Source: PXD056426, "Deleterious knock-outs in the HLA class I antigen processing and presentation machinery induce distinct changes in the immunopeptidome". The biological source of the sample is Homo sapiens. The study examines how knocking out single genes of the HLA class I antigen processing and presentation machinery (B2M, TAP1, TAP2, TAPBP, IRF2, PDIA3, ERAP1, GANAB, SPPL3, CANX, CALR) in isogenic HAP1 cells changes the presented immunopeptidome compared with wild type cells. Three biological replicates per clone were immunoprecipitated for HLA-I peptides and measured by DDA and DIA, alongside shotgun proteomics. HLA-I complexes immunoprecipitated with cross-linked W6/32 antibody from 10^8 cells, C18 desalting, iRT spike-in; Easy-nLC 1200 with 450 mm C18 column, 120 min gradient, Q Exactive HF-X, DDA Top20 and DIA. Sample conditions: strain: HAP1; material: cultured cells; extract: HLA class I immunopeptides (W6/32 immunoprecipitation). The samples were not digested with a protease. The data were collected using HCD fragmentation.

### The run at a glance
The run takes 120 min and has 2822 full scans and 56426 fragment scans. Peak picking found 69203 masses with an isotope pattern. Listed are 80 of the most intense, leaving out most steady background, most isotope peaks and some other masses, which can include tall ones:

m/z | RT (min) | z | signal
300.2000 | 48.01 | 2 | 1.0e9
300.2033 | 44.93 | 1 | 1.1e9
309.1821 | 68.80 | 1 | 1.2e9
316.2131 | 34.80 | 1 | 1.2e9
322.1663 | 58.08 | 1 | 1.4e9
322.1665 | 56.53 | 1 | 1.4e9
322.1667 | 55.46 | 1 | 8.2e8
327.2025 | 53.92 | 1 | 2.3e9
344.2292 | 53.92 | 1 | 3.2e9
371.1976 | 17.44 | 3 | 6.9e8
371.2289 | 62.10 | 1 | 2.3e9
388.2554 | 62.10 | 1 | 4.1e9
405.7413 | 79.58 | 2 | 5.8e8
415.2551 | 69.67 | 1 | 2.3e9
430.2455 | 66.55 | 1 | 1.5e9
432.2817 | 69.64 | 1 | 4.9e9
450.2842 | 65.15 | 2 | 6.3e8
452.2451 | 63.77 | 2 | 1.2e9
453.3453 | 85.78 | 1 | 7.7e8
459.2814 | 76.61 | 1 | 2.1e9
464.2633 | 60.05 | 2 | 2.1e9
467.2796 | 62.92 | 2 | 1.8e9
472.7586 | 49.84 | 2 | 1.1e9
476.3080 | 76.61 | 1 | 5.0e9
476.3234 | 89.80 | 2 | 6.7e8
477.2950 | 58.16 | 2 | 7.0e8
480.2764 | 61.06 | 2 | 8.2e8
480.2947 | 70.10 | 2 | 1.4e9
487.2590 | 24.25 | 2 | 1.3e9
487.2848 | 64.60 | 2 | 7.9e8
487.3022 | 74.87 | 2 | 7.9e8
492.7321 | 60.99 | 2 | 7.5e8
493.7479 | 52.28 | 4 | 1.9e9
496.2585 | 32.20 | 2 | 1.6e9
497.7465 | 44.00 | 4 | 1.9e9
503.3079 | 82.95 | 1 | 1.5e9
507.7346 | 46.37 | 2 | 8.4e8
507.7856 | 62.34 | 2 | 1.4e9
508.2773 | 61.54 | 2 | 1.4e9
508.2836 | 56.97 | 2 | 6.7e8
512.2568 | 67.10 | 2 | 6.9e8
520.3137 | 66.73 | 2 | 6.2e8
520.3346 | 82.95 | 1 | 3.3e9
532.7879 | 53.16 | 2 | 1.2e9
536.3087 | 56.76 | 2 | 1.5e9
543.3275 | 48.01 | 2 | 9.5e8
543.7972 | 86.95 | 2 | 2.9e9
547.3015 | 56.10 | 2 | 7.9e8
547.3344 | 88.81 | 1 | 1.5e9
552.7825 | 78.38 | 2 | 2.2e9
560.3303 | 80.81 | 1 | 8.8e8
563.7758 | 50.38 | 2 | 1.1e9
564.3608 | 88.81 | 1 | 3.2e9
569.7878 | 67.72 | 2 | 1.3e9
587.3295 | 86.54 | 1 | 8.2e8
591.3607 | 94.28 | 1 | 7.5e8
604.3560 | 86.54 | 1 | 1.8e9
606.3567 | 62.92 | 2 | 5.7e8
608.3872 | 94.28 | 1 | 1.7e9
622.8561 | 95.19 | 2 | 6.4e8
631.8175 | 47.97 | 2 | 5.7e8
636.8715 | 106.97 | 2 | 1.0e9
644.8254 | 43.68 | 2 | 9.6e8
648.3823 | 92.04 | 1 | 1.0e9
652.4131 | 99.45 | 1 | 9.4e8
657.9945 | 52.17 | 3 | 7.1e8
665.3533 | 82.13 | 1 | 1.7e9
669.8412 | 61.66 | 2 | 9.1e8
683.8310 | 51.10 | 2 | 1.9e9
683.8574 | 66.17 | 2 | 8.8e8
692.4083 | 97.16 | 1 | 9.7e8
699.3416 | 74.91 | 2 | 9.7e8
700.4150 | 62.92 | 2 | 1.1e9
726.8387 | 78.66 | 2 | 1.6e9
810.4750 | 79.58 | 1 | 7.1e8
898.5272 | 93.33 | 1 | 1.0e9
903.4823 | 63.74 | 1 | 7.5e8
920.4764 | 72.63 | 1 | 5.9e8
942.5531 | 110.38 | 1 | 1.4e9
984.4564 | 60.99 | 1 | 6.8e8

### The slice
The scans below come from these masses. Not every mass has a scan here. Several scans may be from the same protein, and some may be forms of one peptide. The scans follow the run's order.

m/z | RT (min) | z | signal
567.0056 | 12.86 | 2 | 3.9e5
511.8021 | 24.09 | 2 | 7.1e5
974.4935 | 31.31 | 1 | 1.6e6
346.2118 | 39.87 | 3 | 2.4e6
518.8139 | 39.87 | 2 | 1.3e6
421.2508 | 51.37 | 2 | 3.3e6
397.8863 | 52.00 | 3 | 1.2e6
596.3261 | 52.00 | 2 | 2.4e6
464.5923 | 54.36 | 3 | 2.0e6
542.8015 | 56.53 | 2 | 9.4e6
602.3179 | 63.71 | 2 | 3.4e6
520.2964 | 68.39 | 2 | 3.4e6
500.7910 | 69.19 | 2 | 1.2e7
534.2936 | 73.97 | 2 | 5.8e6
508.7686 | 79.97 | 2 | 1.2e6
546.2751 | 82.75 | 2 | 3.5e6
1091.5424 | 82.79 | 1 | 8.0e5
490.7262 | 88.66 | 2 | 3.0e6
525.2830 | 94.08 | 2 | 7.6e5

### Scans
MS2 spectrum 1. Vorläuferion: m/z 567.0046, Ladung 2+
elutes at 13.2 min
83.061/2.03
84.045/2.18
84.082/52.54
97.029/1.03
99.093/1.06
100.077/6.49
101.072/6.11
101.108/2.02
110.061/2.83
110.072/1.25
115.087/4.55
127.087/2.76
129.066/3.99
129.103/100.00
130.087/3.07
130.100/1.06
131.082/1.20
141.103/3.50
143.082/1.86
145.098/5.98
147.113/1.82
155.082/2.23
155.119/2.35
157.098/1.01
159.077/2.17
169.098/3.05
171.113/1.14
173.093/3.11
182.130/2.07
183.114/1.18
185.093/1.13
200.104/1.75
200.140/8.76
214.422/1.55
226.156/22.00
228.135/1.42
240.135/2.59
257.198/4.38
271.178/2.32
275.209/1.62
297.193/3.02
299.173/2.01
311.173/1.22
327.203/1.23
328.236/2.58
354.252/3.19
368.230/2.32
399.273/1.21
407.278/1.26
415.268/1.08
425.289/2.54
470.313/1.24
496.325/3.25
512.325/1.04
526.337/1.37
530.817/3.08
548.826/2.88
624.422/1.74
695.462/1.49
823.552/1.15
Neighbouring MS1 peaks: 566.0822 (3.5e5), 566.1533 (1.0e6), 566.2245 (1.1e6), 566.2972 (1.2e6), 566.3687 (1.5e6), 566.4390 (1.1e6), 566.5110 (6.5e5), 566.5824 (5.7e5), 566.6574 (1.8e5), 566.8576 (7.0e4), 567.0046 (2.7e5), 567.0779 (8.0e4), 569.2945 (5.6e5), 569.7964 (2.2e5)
Best candidate: unknown

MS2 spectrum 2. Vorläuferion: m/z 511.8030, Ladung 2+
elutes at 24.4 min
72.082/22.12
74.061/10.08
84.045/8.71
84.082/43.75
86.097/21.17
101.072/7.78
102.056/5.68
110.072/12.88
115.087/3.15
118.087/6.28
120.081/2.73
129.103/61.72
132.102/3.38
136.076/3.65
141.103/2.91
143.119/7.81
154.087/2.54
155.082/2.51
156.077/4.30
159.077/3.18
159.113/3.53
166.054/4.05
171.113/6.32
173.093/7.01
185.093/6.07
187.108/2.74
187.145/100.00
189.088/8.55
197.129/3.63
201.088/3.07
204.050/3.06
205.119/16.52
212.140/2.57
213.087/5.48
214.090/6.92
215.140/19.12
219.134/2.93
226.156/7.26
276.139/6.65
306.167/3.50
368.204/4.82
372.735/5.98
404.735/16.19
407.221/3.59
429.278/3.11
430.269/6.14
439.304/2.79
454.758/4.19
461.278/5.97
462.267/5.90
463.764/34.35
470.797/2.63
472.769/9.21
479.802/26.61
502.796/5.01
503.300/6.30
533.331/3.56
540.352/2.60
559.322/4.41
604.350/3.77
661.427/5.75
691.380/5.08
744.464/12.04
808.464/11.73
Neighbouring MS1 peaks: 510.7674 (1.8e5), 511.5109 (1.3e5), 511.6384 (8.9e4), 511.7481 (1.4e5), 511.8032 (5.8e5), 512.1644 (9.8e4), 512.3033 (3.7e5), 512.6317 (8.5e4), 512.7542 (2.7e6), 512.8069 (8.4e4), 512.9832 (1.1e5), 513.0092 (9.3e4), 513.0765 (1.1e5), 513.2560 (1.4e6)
Best candidate: TIM[+15.9949]KKVTSV 0.99
From: Sialate O-acetylesterase (SIAE, Q9HAT2)
Assignments: 72.082 imm(V) | 74.061 a1 | 84.082 imm(K-NH3) | 86.097 imm(L/I) | 118.087 y1 | 187.108 y2-H2O | 187.145 a2 | 197.129 b2-H2O | 205.119 y2 | 215.140 b2 | 306.167 y3 | 372.735 y7-CH4SO 2+ | 404.735 y7 2+ | 429.278 y8-CH4SO 2+ | 461.278 y8 2+ | 479.802 precursor-CH4SO 2+ | 502.796 precursor-H2O 2+ | 503.300 int. M[+15.9949]KKV | 533.331 y5 | 661.427 y6 | 744.464 y7-CH4SO | 808.464 y7

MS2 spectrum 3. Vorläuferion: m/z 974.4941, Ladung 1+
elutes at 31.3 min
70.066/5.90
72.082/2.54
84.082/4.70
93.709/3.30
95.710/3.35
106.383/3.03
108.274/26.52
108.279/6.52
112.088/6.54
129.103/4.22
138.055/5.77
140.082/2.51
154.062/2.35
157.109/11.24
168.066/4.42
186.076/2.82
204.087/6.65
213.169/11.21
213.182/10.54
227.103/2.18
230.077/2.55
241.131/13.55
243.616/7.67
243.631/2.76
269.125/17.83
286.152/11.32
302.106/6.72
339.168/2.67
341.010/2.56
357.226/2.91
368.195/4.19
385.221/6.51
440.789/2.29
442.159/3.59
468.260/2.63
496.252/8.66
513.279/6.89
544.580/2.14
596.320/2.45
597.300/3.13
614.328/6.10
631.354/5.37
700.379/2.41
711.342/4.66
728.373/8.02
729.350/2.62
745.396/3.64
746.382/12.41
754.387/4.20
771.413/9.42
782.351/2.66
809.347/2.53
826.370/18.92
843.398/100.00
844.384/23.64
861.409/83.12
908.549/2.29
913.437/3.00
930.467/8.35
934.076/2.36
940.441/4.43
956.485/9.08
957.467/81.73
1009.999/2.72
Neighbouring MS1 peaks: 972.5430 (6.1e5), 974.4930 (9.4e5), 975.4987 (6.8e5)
Best candidate: REVQTNDL 0.99
From: Small ribosomal subunit protein eS1 (RPS3A, P61247)
Assignments: 72.082 imm(V) | 112.088 imm(R-NH3) | 230.077 int. ND | 286.152 b2 | 357.226 a3 | 385.221 b3 | 496.252 b4-NH3 | 513.279 b4 | 596.320 b5-H2O | 597.300 b5-NH3 | 614.328 b5 | 700.379 a6 | 711.342 b6-NH3 | 728.373 b6 | 826.370 b7-NH3 | 843.398 b7 | 956.485 precursor-H2O | 957.467 precursor-NH3

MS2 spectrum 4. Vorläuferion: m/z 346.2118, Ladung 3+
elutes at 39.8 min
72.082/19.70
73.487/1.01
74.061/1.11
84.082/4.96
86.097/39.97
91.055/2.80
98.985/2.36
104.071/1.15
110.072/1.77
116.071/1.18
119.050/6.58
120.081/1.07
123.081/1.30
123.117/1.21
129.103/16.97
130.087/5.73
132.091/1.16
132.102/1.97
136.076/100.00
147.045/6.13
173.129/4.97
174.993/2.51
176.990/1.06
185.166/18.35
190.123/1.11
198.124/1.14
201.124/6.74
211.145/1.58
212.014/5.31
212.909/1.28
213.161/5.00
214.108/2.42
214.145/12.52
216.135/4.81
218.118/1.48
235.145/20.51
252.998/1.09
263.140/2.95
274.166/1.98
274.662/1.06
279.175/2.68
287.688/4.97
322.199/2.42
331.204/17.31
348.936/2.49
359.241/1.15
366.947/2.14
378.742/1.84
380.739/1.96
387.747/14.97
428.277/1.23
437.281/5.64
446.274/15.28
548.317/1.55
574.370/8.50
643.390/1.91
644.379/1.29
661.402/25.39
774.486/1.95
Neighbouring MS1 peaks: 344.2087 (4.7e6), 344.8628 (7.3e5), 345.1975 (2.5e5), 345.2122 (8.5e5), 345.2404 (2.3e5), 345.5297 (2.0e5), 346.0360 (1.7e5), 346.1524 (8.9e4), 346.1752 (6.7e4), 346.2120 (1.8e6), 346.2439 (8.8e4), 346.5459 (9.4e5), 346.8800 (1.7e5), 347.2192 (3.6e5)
Best candidate: YVLSKSRAL 0.99
From: Glycerol-3-phosphate dehydrogenase, mitochondrial (GPD2, P43304)
Assignments: 72.082 imm(V) | 84.082 imm(K-NH3) | 86.097 imm(L/I) | 132.102 y1 | 136.076 imm(Y) | 173.129 int. LS-CO | 185.166 int. VL-CO | 198.124 int. SK-H2O | 201.124 int. LS | 213.161 int. VL | 216.135 int. SK | 235.145 a2 | 263.140 b2 | 279.175 y5-NH3 2+ | 287.688 y5 2+ | 322.199 y6-H2O 2+ | 331.204 y6 2+ | 359.241 y3 | 378.742 y7-H2O 2+ | 387.747 y7 2+ | 428.277 y8-H2O 2+ | 437.281 y8 2+ | 446.274 y4 | 574.370 y5 | 643.390 y6-H2O | 644.379 y6-NH3 | 661.402 y6 | 774.486 y7

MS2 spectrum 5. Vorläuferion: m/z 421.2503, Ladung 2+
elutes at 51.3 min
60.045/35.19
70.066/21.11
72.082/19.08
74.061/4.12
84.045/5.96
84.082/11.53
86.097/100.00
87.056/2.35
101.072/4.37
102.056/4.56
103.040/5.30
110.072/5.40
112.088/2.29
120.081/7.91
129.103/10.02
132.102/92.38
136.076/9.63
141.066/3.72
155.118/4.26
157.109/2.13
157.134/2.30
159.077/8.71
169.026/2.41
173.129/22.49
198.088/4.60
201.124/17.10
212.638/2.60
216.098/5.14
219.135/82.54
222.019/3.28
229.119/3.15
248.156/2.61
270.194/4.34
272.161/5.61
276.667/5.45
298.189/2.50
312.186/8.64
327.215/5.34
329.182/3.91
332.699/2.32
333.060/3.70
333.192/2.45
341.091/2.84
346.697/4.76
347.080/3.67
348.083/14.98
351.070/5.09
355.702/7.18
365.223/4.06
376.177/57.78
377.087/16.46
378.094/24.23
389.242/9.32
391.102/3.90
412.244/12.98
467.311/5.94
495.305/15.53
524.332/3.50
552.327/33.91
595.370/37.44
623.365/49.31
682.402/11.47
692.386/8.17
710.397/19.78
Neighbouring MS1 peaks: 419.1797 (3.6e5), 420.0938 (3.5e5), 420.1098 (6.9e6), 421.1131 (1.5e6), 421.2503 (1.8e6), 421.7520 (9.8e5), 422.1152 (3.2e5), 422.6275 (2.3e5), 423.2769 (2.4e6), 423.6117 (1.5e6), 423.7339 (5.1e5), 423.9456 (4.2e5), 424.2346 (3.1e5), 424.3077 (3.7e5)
Best candidate: RLGPAGASL 0.99
From: Transcription factor Sp8 (SP8, Q8IXZ3) (or a close relative)
Assignments: 60.045 imm(S) | 70.066 imm(P) | 86.097 imm(L/I) | 112.088 imm(R-NH3) | 132.102 y1 | 141.066 int. AS-H2O | 159.077 int. AS | 198.088 int. GAS-H2O | 201.124 y2-H2O | 212.638 b4 2+ | 216.098 int. GAS | 219.135 y2 | 248.156 b5 2+ | 270.194 b2 | 272.161 y3-H2O | 276.667 b6 2+ | 312.186 b7 2+ | 327.215 b3 | 329.182 y4-H2O | 346.697 b8-H2O 2+ | 355.702 b8 2+ | 412.244 precursor-H2O 2+ | 467.311 a5 | 495.305 b5 | 524.332 a6 | 552.327 b6 | 595.370 a7 | 623.365 b7 | 682.402 a8 | 692.386 b8-H2O | 710.397 b8

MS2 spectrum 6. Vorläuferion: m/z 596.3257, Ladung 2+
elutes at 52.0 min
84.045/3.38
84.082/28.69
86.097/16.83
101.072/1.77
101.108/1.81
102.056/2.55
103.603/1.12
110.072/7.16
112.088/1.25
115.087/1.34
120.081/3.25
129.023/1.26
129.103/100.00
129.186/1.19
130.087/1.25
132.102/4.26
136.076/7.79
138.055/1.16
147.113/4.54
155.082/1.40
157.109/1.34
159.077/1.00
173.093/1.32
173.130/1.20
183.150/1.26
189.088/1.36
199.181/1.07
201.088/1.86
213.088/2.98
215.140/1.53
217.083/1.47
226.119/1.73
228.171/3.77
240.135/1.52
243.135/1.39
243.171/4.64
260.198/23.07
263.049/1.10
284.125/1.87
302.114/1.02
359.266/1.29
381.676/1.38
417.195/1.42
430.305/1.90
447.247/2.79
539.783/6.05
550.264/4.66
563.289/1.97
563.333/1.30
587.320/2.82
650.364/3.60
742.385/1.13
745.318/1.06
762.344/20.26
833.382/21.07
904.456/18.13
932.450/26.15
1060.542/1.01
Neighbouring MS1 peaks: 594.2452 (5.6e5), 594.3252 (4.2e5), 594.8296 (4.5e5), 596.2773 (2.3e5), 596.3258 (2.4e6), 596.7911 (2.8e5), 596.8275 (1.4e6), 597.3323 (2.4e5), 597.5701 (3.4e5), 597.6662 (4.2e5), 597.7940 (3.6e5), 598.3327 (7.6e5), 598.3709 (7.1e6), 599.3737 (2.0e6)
Best candidate: RETYPDAVKI 0.99
From: Non-structural maintenance of chromosomes element 1 homolog (NSMCE1, Q8WV22)
Assignments: 84.045 imm(E-H2O) | 84.082 imm(K-NH3) | 86.097 imm(L/I) | 101.108 imm(K) | 102.056 imm(E) | 112.088 imm(R-NH3) | 132.102 y1 | 136.076 imm(Y) | 243.171 y2-NH3 | 260.198 y2 | 284.125 int. PDA | 359.266 y3 | 381.676 b6 2+ | 417.195 b7 2+ | 430.305 y4 | 550.264 b4 | 587.320 precursor-H2O 2+ | 745.318 b6-NH3 | 762.344 b6 | 833.382 b7 | 904.456 a8 | 932.450 b8 | 1060.542 b9

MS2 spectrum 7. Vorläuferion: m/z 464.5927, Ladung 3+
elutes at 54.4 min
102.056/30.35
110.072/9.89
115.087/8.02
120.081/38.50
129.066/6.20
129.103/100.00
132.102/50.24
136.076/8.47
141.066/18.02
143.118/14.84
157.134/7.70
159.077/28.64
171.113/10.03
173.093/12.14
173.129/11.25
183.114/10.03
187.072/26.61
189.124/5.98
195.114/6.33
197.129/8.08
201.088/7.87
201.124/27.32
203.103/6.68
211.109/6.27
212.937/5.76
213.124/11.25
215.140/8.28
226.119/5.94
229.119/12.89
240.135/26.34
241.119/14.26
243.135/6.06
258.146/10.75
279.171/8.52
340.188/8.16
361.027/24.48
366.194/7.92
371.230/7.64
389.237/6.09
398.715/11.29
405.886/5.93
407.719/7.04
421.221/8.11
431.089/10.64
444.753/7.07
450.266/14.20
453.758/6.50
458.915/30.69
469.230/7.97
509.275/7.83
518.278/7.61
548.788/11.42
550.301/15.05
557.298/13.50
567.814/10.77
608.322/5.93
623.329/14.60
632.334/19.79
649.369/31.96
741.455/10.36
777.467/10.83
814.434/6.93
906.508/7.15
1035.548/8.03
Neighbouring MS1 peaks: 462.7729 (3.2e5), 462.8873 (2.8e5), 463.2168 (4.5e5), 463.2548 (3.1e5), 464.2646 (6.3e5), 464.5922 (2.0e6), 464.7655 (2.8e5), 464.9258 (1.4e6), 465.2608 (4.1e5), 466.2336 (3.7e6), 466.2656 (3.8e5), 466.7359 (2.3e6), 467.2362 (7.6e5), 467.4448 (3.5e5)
Best candidate: KEVEEKVRDFL 0.99
From: Torsin-1A-interacting protein 1 (TOR1AIP1, Q5JTV8)
Assignments: 102.056 imm(E) | 120.081 imm(F) | 132.102 y1 | 201.124 int. EV-CO | 211.109 int. EV-H2O | 229.119 int. EV | 240.135 b2-H2O | 241.119 b2-NH3 | 258.146 b2 | 279.171 y2 | 340.188 b3-NH3 | 389.237 y6 2+ | 444.753 y7-H2O 2+ | 453.758 y7 2+ | 458.915 precursor-NH3 3+ | 469.230 b4-NH3 | 509.275 y8-H2O 2+ | 518.278 y8 2+ | 548.788 b9-NH3 2+ | 550.301 y4 | 557.298 b9 2+ | 567.814 y9 2+ | 623.329 y10-H2O 2+ | 632.334 y10 2+ | 649.369 y5 | 777.467 y6 | 906.508 y7 | 1035.548 y8

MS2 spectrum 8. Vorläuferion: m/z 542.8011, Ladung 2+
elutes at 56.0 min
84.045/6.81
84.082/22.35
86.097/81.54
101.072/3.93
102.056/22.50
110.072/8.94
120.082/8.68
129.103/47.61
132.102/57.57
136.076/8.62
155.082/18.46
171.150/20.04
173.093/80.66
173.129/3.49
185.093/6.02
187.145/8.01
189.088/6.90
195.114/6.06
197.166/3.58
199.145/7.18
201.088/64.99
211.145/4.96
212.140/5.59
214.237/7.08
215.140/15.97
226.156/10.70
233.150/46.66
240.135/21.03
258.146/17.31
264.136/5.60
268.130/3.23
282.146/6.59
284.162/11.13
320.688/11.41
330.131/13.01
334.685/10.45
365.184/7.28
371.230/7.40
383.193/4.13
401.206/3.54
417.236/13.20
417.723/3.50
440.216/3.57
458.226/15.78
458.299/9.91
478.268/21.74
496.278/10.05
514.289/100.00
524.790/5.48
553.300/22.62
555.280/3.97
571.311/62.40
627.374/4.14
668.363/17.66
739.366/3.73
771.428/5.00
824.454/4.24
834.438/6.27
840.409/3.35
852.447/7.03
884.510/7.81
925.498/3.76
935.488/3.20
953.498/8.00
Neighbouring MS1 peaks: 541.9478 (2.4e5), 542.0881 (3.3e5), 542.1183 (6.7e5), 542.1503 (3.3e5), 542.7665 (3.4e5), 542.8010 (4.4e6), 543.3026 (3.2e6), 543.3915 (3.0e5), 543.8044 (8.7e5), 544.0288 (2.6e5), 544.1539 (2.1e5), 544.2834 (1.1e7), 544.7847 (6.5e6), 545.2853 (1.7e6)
Best candidate: AEEKIPPSTL 0.99
From: Sterol regulatory element-binding protein 2 (SREBF2, Q12772)
Assignments: 84.045 imm(E-H2O) | 84.082 imm(K-NH3) | 86.097 imm(L/I) | 102.056 imm(E) | 132.102 y1 | 173.093 a2 | 185.093 int. PS | 189.088 int. ST | 195.114 int. PP | 201.088 b2 | 211.145 int. IP | 215.140 y2-H2O | 233.150 y2 | 240.135 int. EK-H2O | 258.146 int. EK | 264.136 int. PPS-H2O | 282.146 int. PPS | 330.131 b3 | 334.685 b6 2+ | 371.230 int. EKI | 383.193 int. PPST | 417.236 y4 | 417.723 b8-H2O 2+ | 440.216 b4-H2O | 458.226 b4 | 496.278 y5-H2O | 514.289 y5 | 553.300 b5-H2O | 571.311 b5 | 627.374 y6 | 668.363 b6 | 824.454 a8 | 834.438 b8-H2O | 852.447 b8 | 884.510 y8 | 925.498 a9 | 935.488 b9-H2O | 953.498 b9

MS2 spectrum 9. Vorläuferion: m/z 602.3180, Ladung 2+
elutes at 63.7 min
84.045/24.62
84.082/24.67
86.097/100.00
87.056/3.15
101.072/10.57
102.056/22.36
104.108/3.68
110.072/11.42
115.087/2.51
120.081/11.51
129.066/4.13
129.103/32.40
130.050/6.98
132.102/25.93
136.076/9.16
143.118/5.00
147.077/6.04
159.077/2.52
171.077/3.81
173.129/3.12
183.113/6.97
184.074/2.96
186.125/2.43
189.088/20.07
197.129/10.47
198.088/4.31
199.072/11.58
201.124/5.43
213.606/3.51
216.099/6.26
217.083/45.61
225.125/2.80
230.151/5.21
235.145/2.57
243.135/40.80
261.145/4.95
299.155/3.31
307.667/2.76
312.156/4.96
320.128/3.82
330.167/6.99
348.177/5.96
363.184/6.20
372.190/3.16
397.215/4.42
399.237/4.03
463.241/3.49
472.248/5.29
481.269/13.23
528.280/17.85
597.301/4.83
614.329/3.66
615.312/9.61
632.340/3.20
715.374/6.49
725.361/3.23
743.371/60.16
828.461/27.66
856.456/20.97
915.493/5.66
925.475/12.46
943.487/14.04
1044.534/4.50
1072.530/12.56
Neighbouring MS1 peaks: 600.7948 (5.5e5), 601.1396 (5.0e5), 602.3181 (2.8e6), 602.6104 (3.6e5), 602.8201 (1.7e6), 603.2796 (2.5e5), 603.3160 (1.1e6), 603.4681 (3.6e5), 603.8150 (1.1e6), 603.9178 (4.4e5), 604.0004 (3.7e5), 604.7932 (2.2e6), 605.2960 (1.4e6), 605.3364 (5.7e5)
Best candidate: RELESQISEL 0.99
From: Myosin-9 (MYH9, P35579)
Assignments: 84.045 imm(E-H2O) | 86.097 imm(L/I) | 101.072 imm(Q) | 102.056 imm(E) | 132.102 y1 | 173.129 int. IS-CO | 183.113 int. IS-H2O | 189.088 int. ES-CO | 198.088 int. SQ-H2O | 199.072 int. ES-H2O | 201.124 int. IS | 216.099 int. SQ | 217.083 int. ES | 243.135 y2-H2O | 261.145 y2 | 299.155 b5-H2O 2+ | 330.167 y3-H2O | 348.177 y3 | 363.184 b6-H2O 2+ | 372.190 b6 2+ | 399.237 b3 | 463.241 b8-H2O 2+ | 472.248 b8 2+ | 528.280 b4 | 597.301 b5-H2O | 615.312 b5 | 715.374 a6 | 725.361 b6-H2O | 743.371 b6 | 828.461 a7 | 856.456 b7 | 915.493 a8 | 925.475 b8-H2O | 943.487 b8 | 1044.534 a9 | 1072.530 b9

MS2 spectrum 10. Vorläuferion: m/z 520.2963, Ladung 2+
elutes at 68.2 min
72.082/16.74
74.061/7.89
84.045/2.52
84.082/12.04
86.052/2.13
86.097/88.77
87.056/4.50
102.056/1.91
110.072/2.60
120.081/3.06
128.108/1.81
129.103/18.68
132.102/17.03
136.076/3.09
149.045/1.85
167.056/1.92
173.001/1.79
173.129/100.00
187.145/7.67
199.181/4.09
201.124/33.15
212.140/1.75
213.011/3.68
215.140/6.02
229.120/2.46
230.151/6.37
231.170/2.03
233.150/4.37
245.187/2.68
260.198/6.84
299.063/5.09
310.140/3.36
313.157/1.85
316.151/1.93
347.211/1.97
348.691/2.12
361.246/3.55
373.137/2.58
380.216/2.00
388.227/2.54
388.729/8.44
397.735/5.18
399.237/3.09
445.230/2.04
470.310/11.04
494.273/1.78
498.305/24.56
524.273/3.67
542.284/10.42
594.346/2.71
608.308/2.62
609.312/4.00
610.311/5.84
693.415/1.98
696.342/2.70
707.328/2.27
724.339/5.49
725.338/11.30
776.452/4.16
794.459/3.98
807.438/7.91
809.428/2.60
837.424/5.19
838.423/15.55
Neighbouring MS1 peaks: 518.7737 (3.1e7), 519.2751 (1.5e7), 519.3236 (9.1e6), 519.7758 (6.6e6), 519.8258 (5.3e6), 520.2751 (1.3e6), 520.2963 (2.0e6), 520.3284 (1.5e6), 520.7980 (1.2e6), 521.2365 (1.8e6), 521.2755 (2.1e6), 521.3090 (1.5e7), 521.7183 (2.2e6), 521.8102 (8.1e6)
Best candidate: RELVPPDTL 0.99
From: Rho guanine nucleotide exchange factor 1 (ARHGEF1, Q92888)
Assignments: 72.082 imm(V) | 74.061 imm(T) | 84.045 imm(E-H2O) | 86.097 imm(L/I) | 102.056 imm(E) | 132.102 y1 | 215.140 y2-H2O | 233.150 y2 | 310.140 int. PPD | 399.237 b3 | 445.230 y4 | 470.310 a4 | 498.305 b4 | 524.273 y5-H2O | 542.284 y5 | 807.438 b7

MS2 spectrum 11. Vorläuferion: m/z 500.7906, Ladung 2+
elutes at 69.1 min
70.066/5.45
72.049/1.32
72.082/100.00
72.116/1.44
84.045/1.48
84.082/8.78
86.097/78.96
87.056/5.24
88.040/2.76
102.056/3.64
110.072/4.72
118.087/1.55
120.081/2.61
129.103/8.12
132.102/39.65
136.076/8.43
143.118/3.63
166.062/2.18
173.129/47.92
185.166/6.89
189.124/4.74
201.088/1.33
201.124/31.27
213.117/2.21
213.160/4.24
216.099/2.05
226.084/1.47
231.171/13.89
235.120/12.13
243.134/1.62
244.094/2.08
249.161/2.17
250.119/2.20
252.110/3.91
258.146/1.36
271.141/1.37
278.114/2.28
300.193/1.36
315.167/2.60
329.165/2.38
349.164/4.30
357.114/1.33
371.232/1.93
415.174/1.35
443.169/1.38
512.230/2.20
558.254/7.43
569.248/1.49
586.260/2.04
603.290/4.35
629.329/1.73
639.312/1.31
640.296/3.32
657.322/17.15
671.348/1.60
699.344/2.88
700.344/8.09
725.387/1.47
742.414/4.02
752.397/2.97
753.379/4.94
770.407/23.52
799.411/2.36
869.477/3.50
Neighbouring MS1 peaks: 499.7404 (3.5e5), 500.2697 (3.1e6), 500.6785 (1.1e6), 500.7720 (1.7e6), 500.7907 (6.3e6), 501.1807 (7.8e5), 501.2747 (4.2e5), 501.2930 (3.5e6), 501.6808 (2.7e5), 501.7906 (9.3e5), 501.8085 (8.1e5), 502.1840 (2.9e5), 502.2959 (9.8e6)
Best candidate: KEENGVLVL 0.99
From: Protein disulfide-isomerase A4 (PDIA4, P13667)
Assignments: 72.082 imm(V) | 84.045 imm(E-H2O) | 84.082 imm(K-NH3) | 86.097 imm(L/I) | 87.056 imm(N) | 102.056 imm(E) | 132.102 y1 | 213.160 y2-H2O | 216.099 int. EN-CO | 226.084 int. EN-H2O | 231.171 y2 | 244.094 int. EN | 258.146 b2 | 271.141 int. NGV | 329.165 b6 2+ | 558.254 b5 | 629.329 a6 | 639.312 b6-H2O | 640.296 b6-NH3 | 657.322 b6 | 742.414 a7 | 752.397 b7-H2O | 753.379 b7-NH3 | 770.407 b7 | 869.477 b8
Probably co-isolated: SLVPHNYGL, charge 2, m/z 500.27; its peaks: 189.124 y2 | 201.124 b2 | 300.193 b3 | 603.290 y5 | 700.344 y6 | 799.411 y7

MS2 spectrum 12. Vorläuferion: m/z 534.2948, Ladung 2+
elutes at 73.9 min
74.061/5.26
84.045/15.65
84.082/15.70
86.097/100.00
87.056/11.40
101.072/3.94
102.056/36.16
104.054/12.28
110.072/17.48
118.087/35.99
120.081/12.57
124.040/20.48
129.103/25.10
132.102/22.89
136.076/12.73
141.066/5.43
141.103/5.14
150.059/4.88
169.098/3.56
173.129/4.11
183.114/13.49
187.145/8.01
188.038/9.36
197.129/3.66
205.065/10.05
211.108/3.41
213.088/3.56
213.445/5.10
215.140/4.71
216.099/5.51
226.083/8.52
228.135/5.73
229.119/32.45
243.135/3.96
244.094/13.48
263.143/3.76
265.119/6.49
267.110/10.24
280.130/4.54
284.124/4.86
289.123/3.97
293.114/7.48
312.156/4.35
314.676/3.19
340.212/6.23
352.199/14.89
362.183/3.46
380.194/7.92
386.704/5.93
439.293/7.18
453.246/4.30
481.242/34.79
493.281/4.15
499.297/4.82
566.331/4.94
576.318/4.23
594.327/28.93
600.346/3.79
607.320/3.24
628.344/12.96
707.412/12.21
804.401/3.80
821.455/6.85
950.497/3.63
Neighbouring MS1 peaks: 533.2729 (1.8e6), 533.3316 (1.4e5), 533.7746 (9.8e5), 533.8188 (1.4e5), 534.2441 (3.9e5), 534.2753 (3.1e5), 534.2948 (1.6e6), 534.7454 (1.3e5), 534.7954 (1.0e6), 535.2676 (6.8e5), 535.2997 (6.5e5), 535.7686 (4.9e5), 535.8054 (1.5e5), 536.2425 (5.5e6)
Best candidate: TLHEILNEV 0.99
From: Glycerol-3-phosphate dehydrogenase, mitochondrial (GPD2, P43304)
Assignments: 74.061 a1 | 84.045 imm(E-H2O) | 86.097 imm(L/I) | 87.056 imm(N) | 102.056 imm(E) | 110.072 imm(H) | 118.087 y1 | 187.145 a2 | 197.129 b2-H2O | 215.140 b2 | 216.099 int. NE-CO | 226.083 int. NE-H2O | 228.135 int. LN | 229.119 y2-H2O | 243.135 int. EI | 244.094 int. NE | 267.110 int. HE | 352.199 b3 | 362.183 int. LHE-H2O | 380.194 int. LHE | 453.246 a4 | 481.242 b4 | 493.281 int. LHEI | 566.331 a5 | 576.318 b5-H2O | 594.327 b5 | 707.412 b6 | 821.455 b7 | 950.497 b8

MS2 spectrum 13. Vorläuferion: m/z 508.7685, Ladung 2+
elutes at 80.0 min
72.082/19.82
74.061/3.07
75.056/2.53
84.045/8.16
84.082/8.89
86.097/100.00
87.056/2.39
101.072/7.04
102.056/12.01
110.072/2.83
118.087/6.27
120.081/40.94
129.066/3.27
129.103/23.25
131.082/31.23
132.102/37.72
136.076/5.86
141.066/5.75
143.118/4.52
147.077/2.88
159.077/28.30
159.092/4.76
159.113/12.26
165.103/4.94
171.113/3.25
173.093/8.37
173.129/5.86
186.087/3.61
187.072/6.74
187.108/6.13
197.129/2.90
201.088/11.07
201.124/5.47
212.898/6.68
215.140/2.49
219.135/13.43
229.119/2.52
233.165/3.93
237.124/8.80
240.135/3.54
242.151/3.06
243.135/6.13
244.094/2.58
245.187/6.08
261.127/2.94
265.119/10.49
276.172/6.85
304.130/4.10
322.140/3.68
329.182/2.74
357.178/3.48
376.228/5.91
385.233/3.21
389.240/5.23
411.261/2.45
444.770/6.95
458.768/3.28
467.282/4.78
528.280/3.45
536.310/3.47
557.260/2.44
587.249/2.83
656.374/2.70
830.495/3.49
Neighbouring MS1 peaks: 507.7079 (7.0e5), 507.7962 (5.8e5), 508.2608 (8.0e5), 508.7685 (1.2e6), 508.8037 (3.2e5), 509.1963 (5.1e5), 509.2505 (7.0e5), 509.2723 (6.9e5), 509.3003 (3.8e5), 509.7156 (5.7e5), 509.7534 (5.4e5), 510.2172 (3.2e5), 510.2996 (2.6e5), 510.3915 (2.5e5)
Best candidate: AEIENLQSL 0.50 or GADLNLVDSL 0.10 or something unlisted 0.40
From: Leucine-rich repeat-containing protein 58 (LRRC58, Q96CX6), if the peptide is right
Assignments for the first candidate: 84.045 imm(E-H2O) | 86.097 imm(L/I) | 87.056 imm(N) | 101.072 imm(Q) | 102.056 imm(E) | 132.102 y1 | 173.093 a2 | 201.088 b2 | 201.124 y2-H2O | 219.135 y2 | 329.182 y3-H2O | 357.178 int. IEN | 557.260 b5

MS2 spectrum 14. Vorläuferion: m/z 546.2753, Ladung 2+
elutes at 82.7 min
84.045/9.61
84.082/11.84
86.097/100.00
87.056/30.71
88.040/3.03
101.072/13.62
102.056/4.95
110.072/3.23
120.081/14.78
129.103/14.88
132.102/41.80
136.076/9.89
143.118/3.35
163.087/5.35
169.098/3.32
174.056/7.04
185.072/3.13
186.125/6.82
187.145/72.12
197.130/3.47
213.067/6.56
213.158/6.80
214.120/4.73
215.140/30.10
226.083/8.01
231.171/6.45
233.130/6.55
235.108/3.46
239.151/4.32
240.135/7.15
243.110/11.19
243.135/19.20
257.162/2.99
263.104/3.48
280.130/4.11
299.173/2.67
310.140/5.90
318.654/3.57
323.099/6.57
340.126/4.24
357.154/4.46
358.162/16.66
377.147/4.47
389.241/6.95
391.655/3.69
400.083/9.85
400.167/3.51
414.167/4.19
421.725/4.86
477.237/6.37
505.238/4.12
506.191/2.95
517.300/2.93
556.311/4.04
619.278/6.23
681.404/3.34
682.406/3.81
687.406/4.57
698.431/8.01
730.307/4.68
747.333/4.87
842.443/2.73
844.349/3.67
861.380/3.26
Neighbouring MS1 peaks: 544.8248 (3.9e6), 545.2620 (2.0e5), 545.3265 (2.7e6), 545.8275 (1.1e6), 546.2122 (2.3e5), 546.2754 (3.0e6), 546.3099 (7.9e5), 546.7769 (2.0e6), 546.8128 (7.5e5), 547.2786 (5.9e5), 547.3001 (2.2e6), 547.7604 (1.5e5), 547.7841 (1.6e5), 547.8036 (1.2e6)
Best candidate: IEDFNQNVL 0.99
From: Sterol regulatory element-binding protein 2 (SREBF2, Q12772)
Assignments: 84.045 imm(E-H2O) | 86.097 imm(L/I) | 87.056 imm(N) | 88.040 imm(D) | 101.072 imm(Q) | 102.056 imm(E) | 120.081 imm(F) | 132.102 y1 | 186.125 int. NV-CO | 213.158 y2-H2O | 214.120 int. NV | 215.140 a2 | 231.171 y2 | 235.108 int. DF-CO | 243.110 int. NQ | 243.135 b2 | 263.104 int. DF | 357.154 int. NQN | 358.162 b3 | 377.147 int. DFN | 506.191 int. EDFN | 619.278 b5 | 730.307 b6-NH3 | 747.333 b6 | 844.349 b7-NH3 | 861.380 b7

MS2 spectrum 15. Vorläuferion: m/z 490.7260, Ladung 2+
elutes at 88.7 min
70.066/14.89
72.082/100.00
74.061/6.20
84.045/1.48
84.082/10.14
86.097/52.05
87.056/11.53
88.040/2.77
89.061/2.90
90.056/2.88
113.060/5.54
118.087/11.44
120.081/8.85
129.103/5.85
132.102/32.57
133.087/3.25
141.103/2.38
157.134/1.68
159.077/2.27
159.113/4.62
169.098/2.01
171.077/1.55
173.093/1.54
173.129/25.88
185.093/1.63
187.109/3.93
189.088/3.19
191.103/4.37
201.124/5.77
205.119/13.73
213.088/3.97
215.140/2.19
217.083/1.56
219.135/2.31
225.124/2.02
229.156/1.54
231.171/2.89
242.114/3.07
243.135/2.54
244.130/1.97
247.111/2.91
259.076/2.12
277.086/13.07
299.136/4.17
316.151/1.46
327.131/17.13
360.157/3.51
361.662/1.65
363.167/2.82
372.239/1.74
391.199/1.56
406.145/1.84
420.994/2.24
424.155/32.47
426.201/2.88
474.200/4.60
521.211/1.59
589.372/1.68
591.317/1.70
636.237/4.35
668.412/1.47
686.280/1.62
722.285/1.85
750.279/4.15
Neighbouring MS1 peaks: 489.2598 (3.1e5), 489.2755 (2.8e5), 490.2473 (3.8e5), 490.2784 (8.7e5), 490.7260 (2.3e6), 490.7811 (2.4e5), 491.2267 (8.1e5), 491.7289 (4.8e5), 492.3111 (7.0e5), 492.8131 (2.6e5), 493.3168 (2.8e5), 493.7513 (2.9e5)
Best candidate: M[+15.9949]EFPDNVL 0.99
From: Gametogenetin-binding protein 2 (GGNBP2, Q9H3C7)
Assignments: 70.066 imm(P) | 72.082 imm(V) | 84.045 imm(E-H2O) | 86.097 imm(L/I) | 87.056 imm(N) | 88.040 imm(D) | 120.081 imm(F) | 132.102 y1 | 213.088 b2-CH4SO | 231.171 y2 | 259.076 b2-H2O | 277.086 b2 | 327.131 int. PDN | 360.157 b3-CH4SO | 406.145 b3-H2O | 424.155 b3 | 426.201 int. PDNV | 474.200 int. FPDN | 521.211 b4 | 636.237 b5 | 686.280 b6-CH4SO | 722.285 a6 | 750.279 b6

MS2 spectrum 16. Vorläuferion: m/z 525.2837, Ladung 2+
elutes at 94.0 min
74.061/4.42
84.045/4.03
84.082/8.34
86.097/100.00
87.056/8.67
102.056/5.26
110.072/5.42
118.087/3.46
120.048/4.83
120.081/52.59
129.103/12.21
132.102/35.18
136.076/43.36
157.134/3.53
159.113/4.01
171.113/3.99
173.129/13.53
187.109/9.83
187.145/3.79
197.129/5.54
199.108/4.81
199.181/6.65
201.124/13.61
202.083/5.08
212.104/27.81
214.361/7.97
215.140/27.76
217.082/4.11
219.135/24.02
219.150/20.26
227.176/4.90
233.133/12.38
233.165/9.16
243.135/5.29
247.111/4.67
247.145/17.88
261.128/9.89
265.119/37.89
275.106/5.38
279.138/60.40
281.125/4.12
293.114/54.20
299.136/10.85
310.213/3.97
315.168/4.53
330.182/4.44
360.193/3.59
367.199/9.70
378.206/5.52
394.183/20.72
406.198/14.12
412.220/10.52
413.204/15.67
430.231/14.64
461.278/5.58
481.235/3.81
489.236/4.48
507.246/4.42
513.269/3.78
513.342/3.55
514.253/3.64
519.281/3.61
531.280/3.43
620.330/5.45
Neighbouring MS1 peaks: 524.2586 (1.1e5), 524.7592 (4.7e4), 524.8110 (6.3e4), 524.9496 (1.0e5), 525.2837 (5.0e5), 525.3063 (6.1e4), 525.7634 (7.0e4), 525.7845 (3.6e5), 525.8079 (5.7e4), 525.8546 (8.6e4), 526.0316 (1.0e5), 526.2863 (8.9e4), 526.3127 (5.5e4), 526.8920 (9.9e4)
Best candidate: YEILTPNSI 0.99
From: Myosin-9 (MYH9, P35579)
Assignments: 74.061 imm(T) | 84.045 imm(E-H2O) | 86.097 imm(L/I) | 87.056 imm(N) | 102.056 imm(E) | 132.102 y1 | 136.076 imm(Y) | 171.113 int. TP-CO | 187.145 int. LT-CO | 197.129 int. LT-H2O | 199.108 int. TP | 199.181 int. IL-CO | 201.124 y2-H2O | 202.083 int. NS | 212.104 int. PN | 215.140 int. LT | 219.135 y2 | 227.176 int. IL | 243.135 int. EI | 265.119 a2 | 275.106 b2-H2O | 281.125 int. PNS-H2O | 293.114 b2 | 299.136 int. PNS | 315.168 y3-H2O | 378.206 a3 | 406.198 b3 | 412.220 y4-H2O | 413.204 y4-NH3 | 430.231 y4 | 513.269 y5-H2O | 514.253 y5-NH3 | 519.281 b4 | 531.280 y5 | 620.330 b5

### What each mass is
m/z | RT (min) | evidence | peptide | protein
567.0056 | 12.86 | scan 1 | unassigned | -
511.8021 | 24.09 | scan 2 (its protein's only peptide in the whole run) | TIM[+15.9949]KKVTSV | SIAE (rests on one peptide)
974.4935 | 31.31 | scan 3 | REVQTNDL | RPS3A
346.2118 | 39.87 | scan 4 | YVLSKSRAL | GPD2
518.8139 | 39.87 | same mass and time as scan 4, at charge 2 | YVLSKSRAL | GPD2
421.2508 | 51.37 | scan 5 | RLGPAGASL | SP8 (or a close relative)
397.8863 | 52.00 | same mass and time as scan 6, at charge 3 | RETYPDAVKI | NSMCE1
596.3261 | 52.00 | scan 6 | RETYPDAVKI | NSMCE1
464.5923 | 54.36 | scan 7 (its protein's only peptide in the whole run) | KEVEEKVRDFL | TOR1AIP1 (rests on one peptide)
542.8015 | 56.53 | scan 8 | AEEKIPPSTL | SREBF2
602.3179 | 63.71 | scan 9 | RELESQISEL | MYH9
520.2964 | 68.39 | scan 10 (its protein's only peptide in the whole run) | RELVPPDTL | ARHGEF1 (rests on one peptide)
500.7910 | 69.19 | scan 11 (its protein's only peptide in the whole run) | KEENGVLVL | PDIA4 (rests on one peptide)
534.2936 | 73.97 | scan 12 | TLHEILNEV | GPD2
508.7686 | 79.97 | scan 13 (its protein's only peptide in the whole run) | AEIENLQSL (uncertain) | LRRC58, if the peptide is right (rests on one peptide)
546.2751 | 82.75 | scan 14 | IEDFNQNVL | SREBF2
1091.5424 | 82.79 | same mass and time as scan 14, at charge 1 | IEDFNQNVL | SREBF2
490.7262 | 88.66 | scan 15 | M[+15.9949]EFPDNVL | GGNBP2
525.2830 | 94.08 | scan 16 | YEILTPNSI | MYH9

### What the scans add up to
- Scans 4 and 12: 2 peptides of Glycerol-3-phosphate dehydrogenase, mitochondrial (GPD2, P43304). These scans cover residues 193-201 and 663-671 of its 727 residues.
- Scans 8 and 14: 2 peptides of Sterol regulatory element-binding protein 2 (SREBF2, Q12772). These scans cover residues 421-429 and 704-713 of its 1141 residues.
- Scans 9 and 16: 2 peptides of Myosin-9 (MYH9, P35579). These scans cover residues 721-729 and 1107-1116 of its 1960 residues.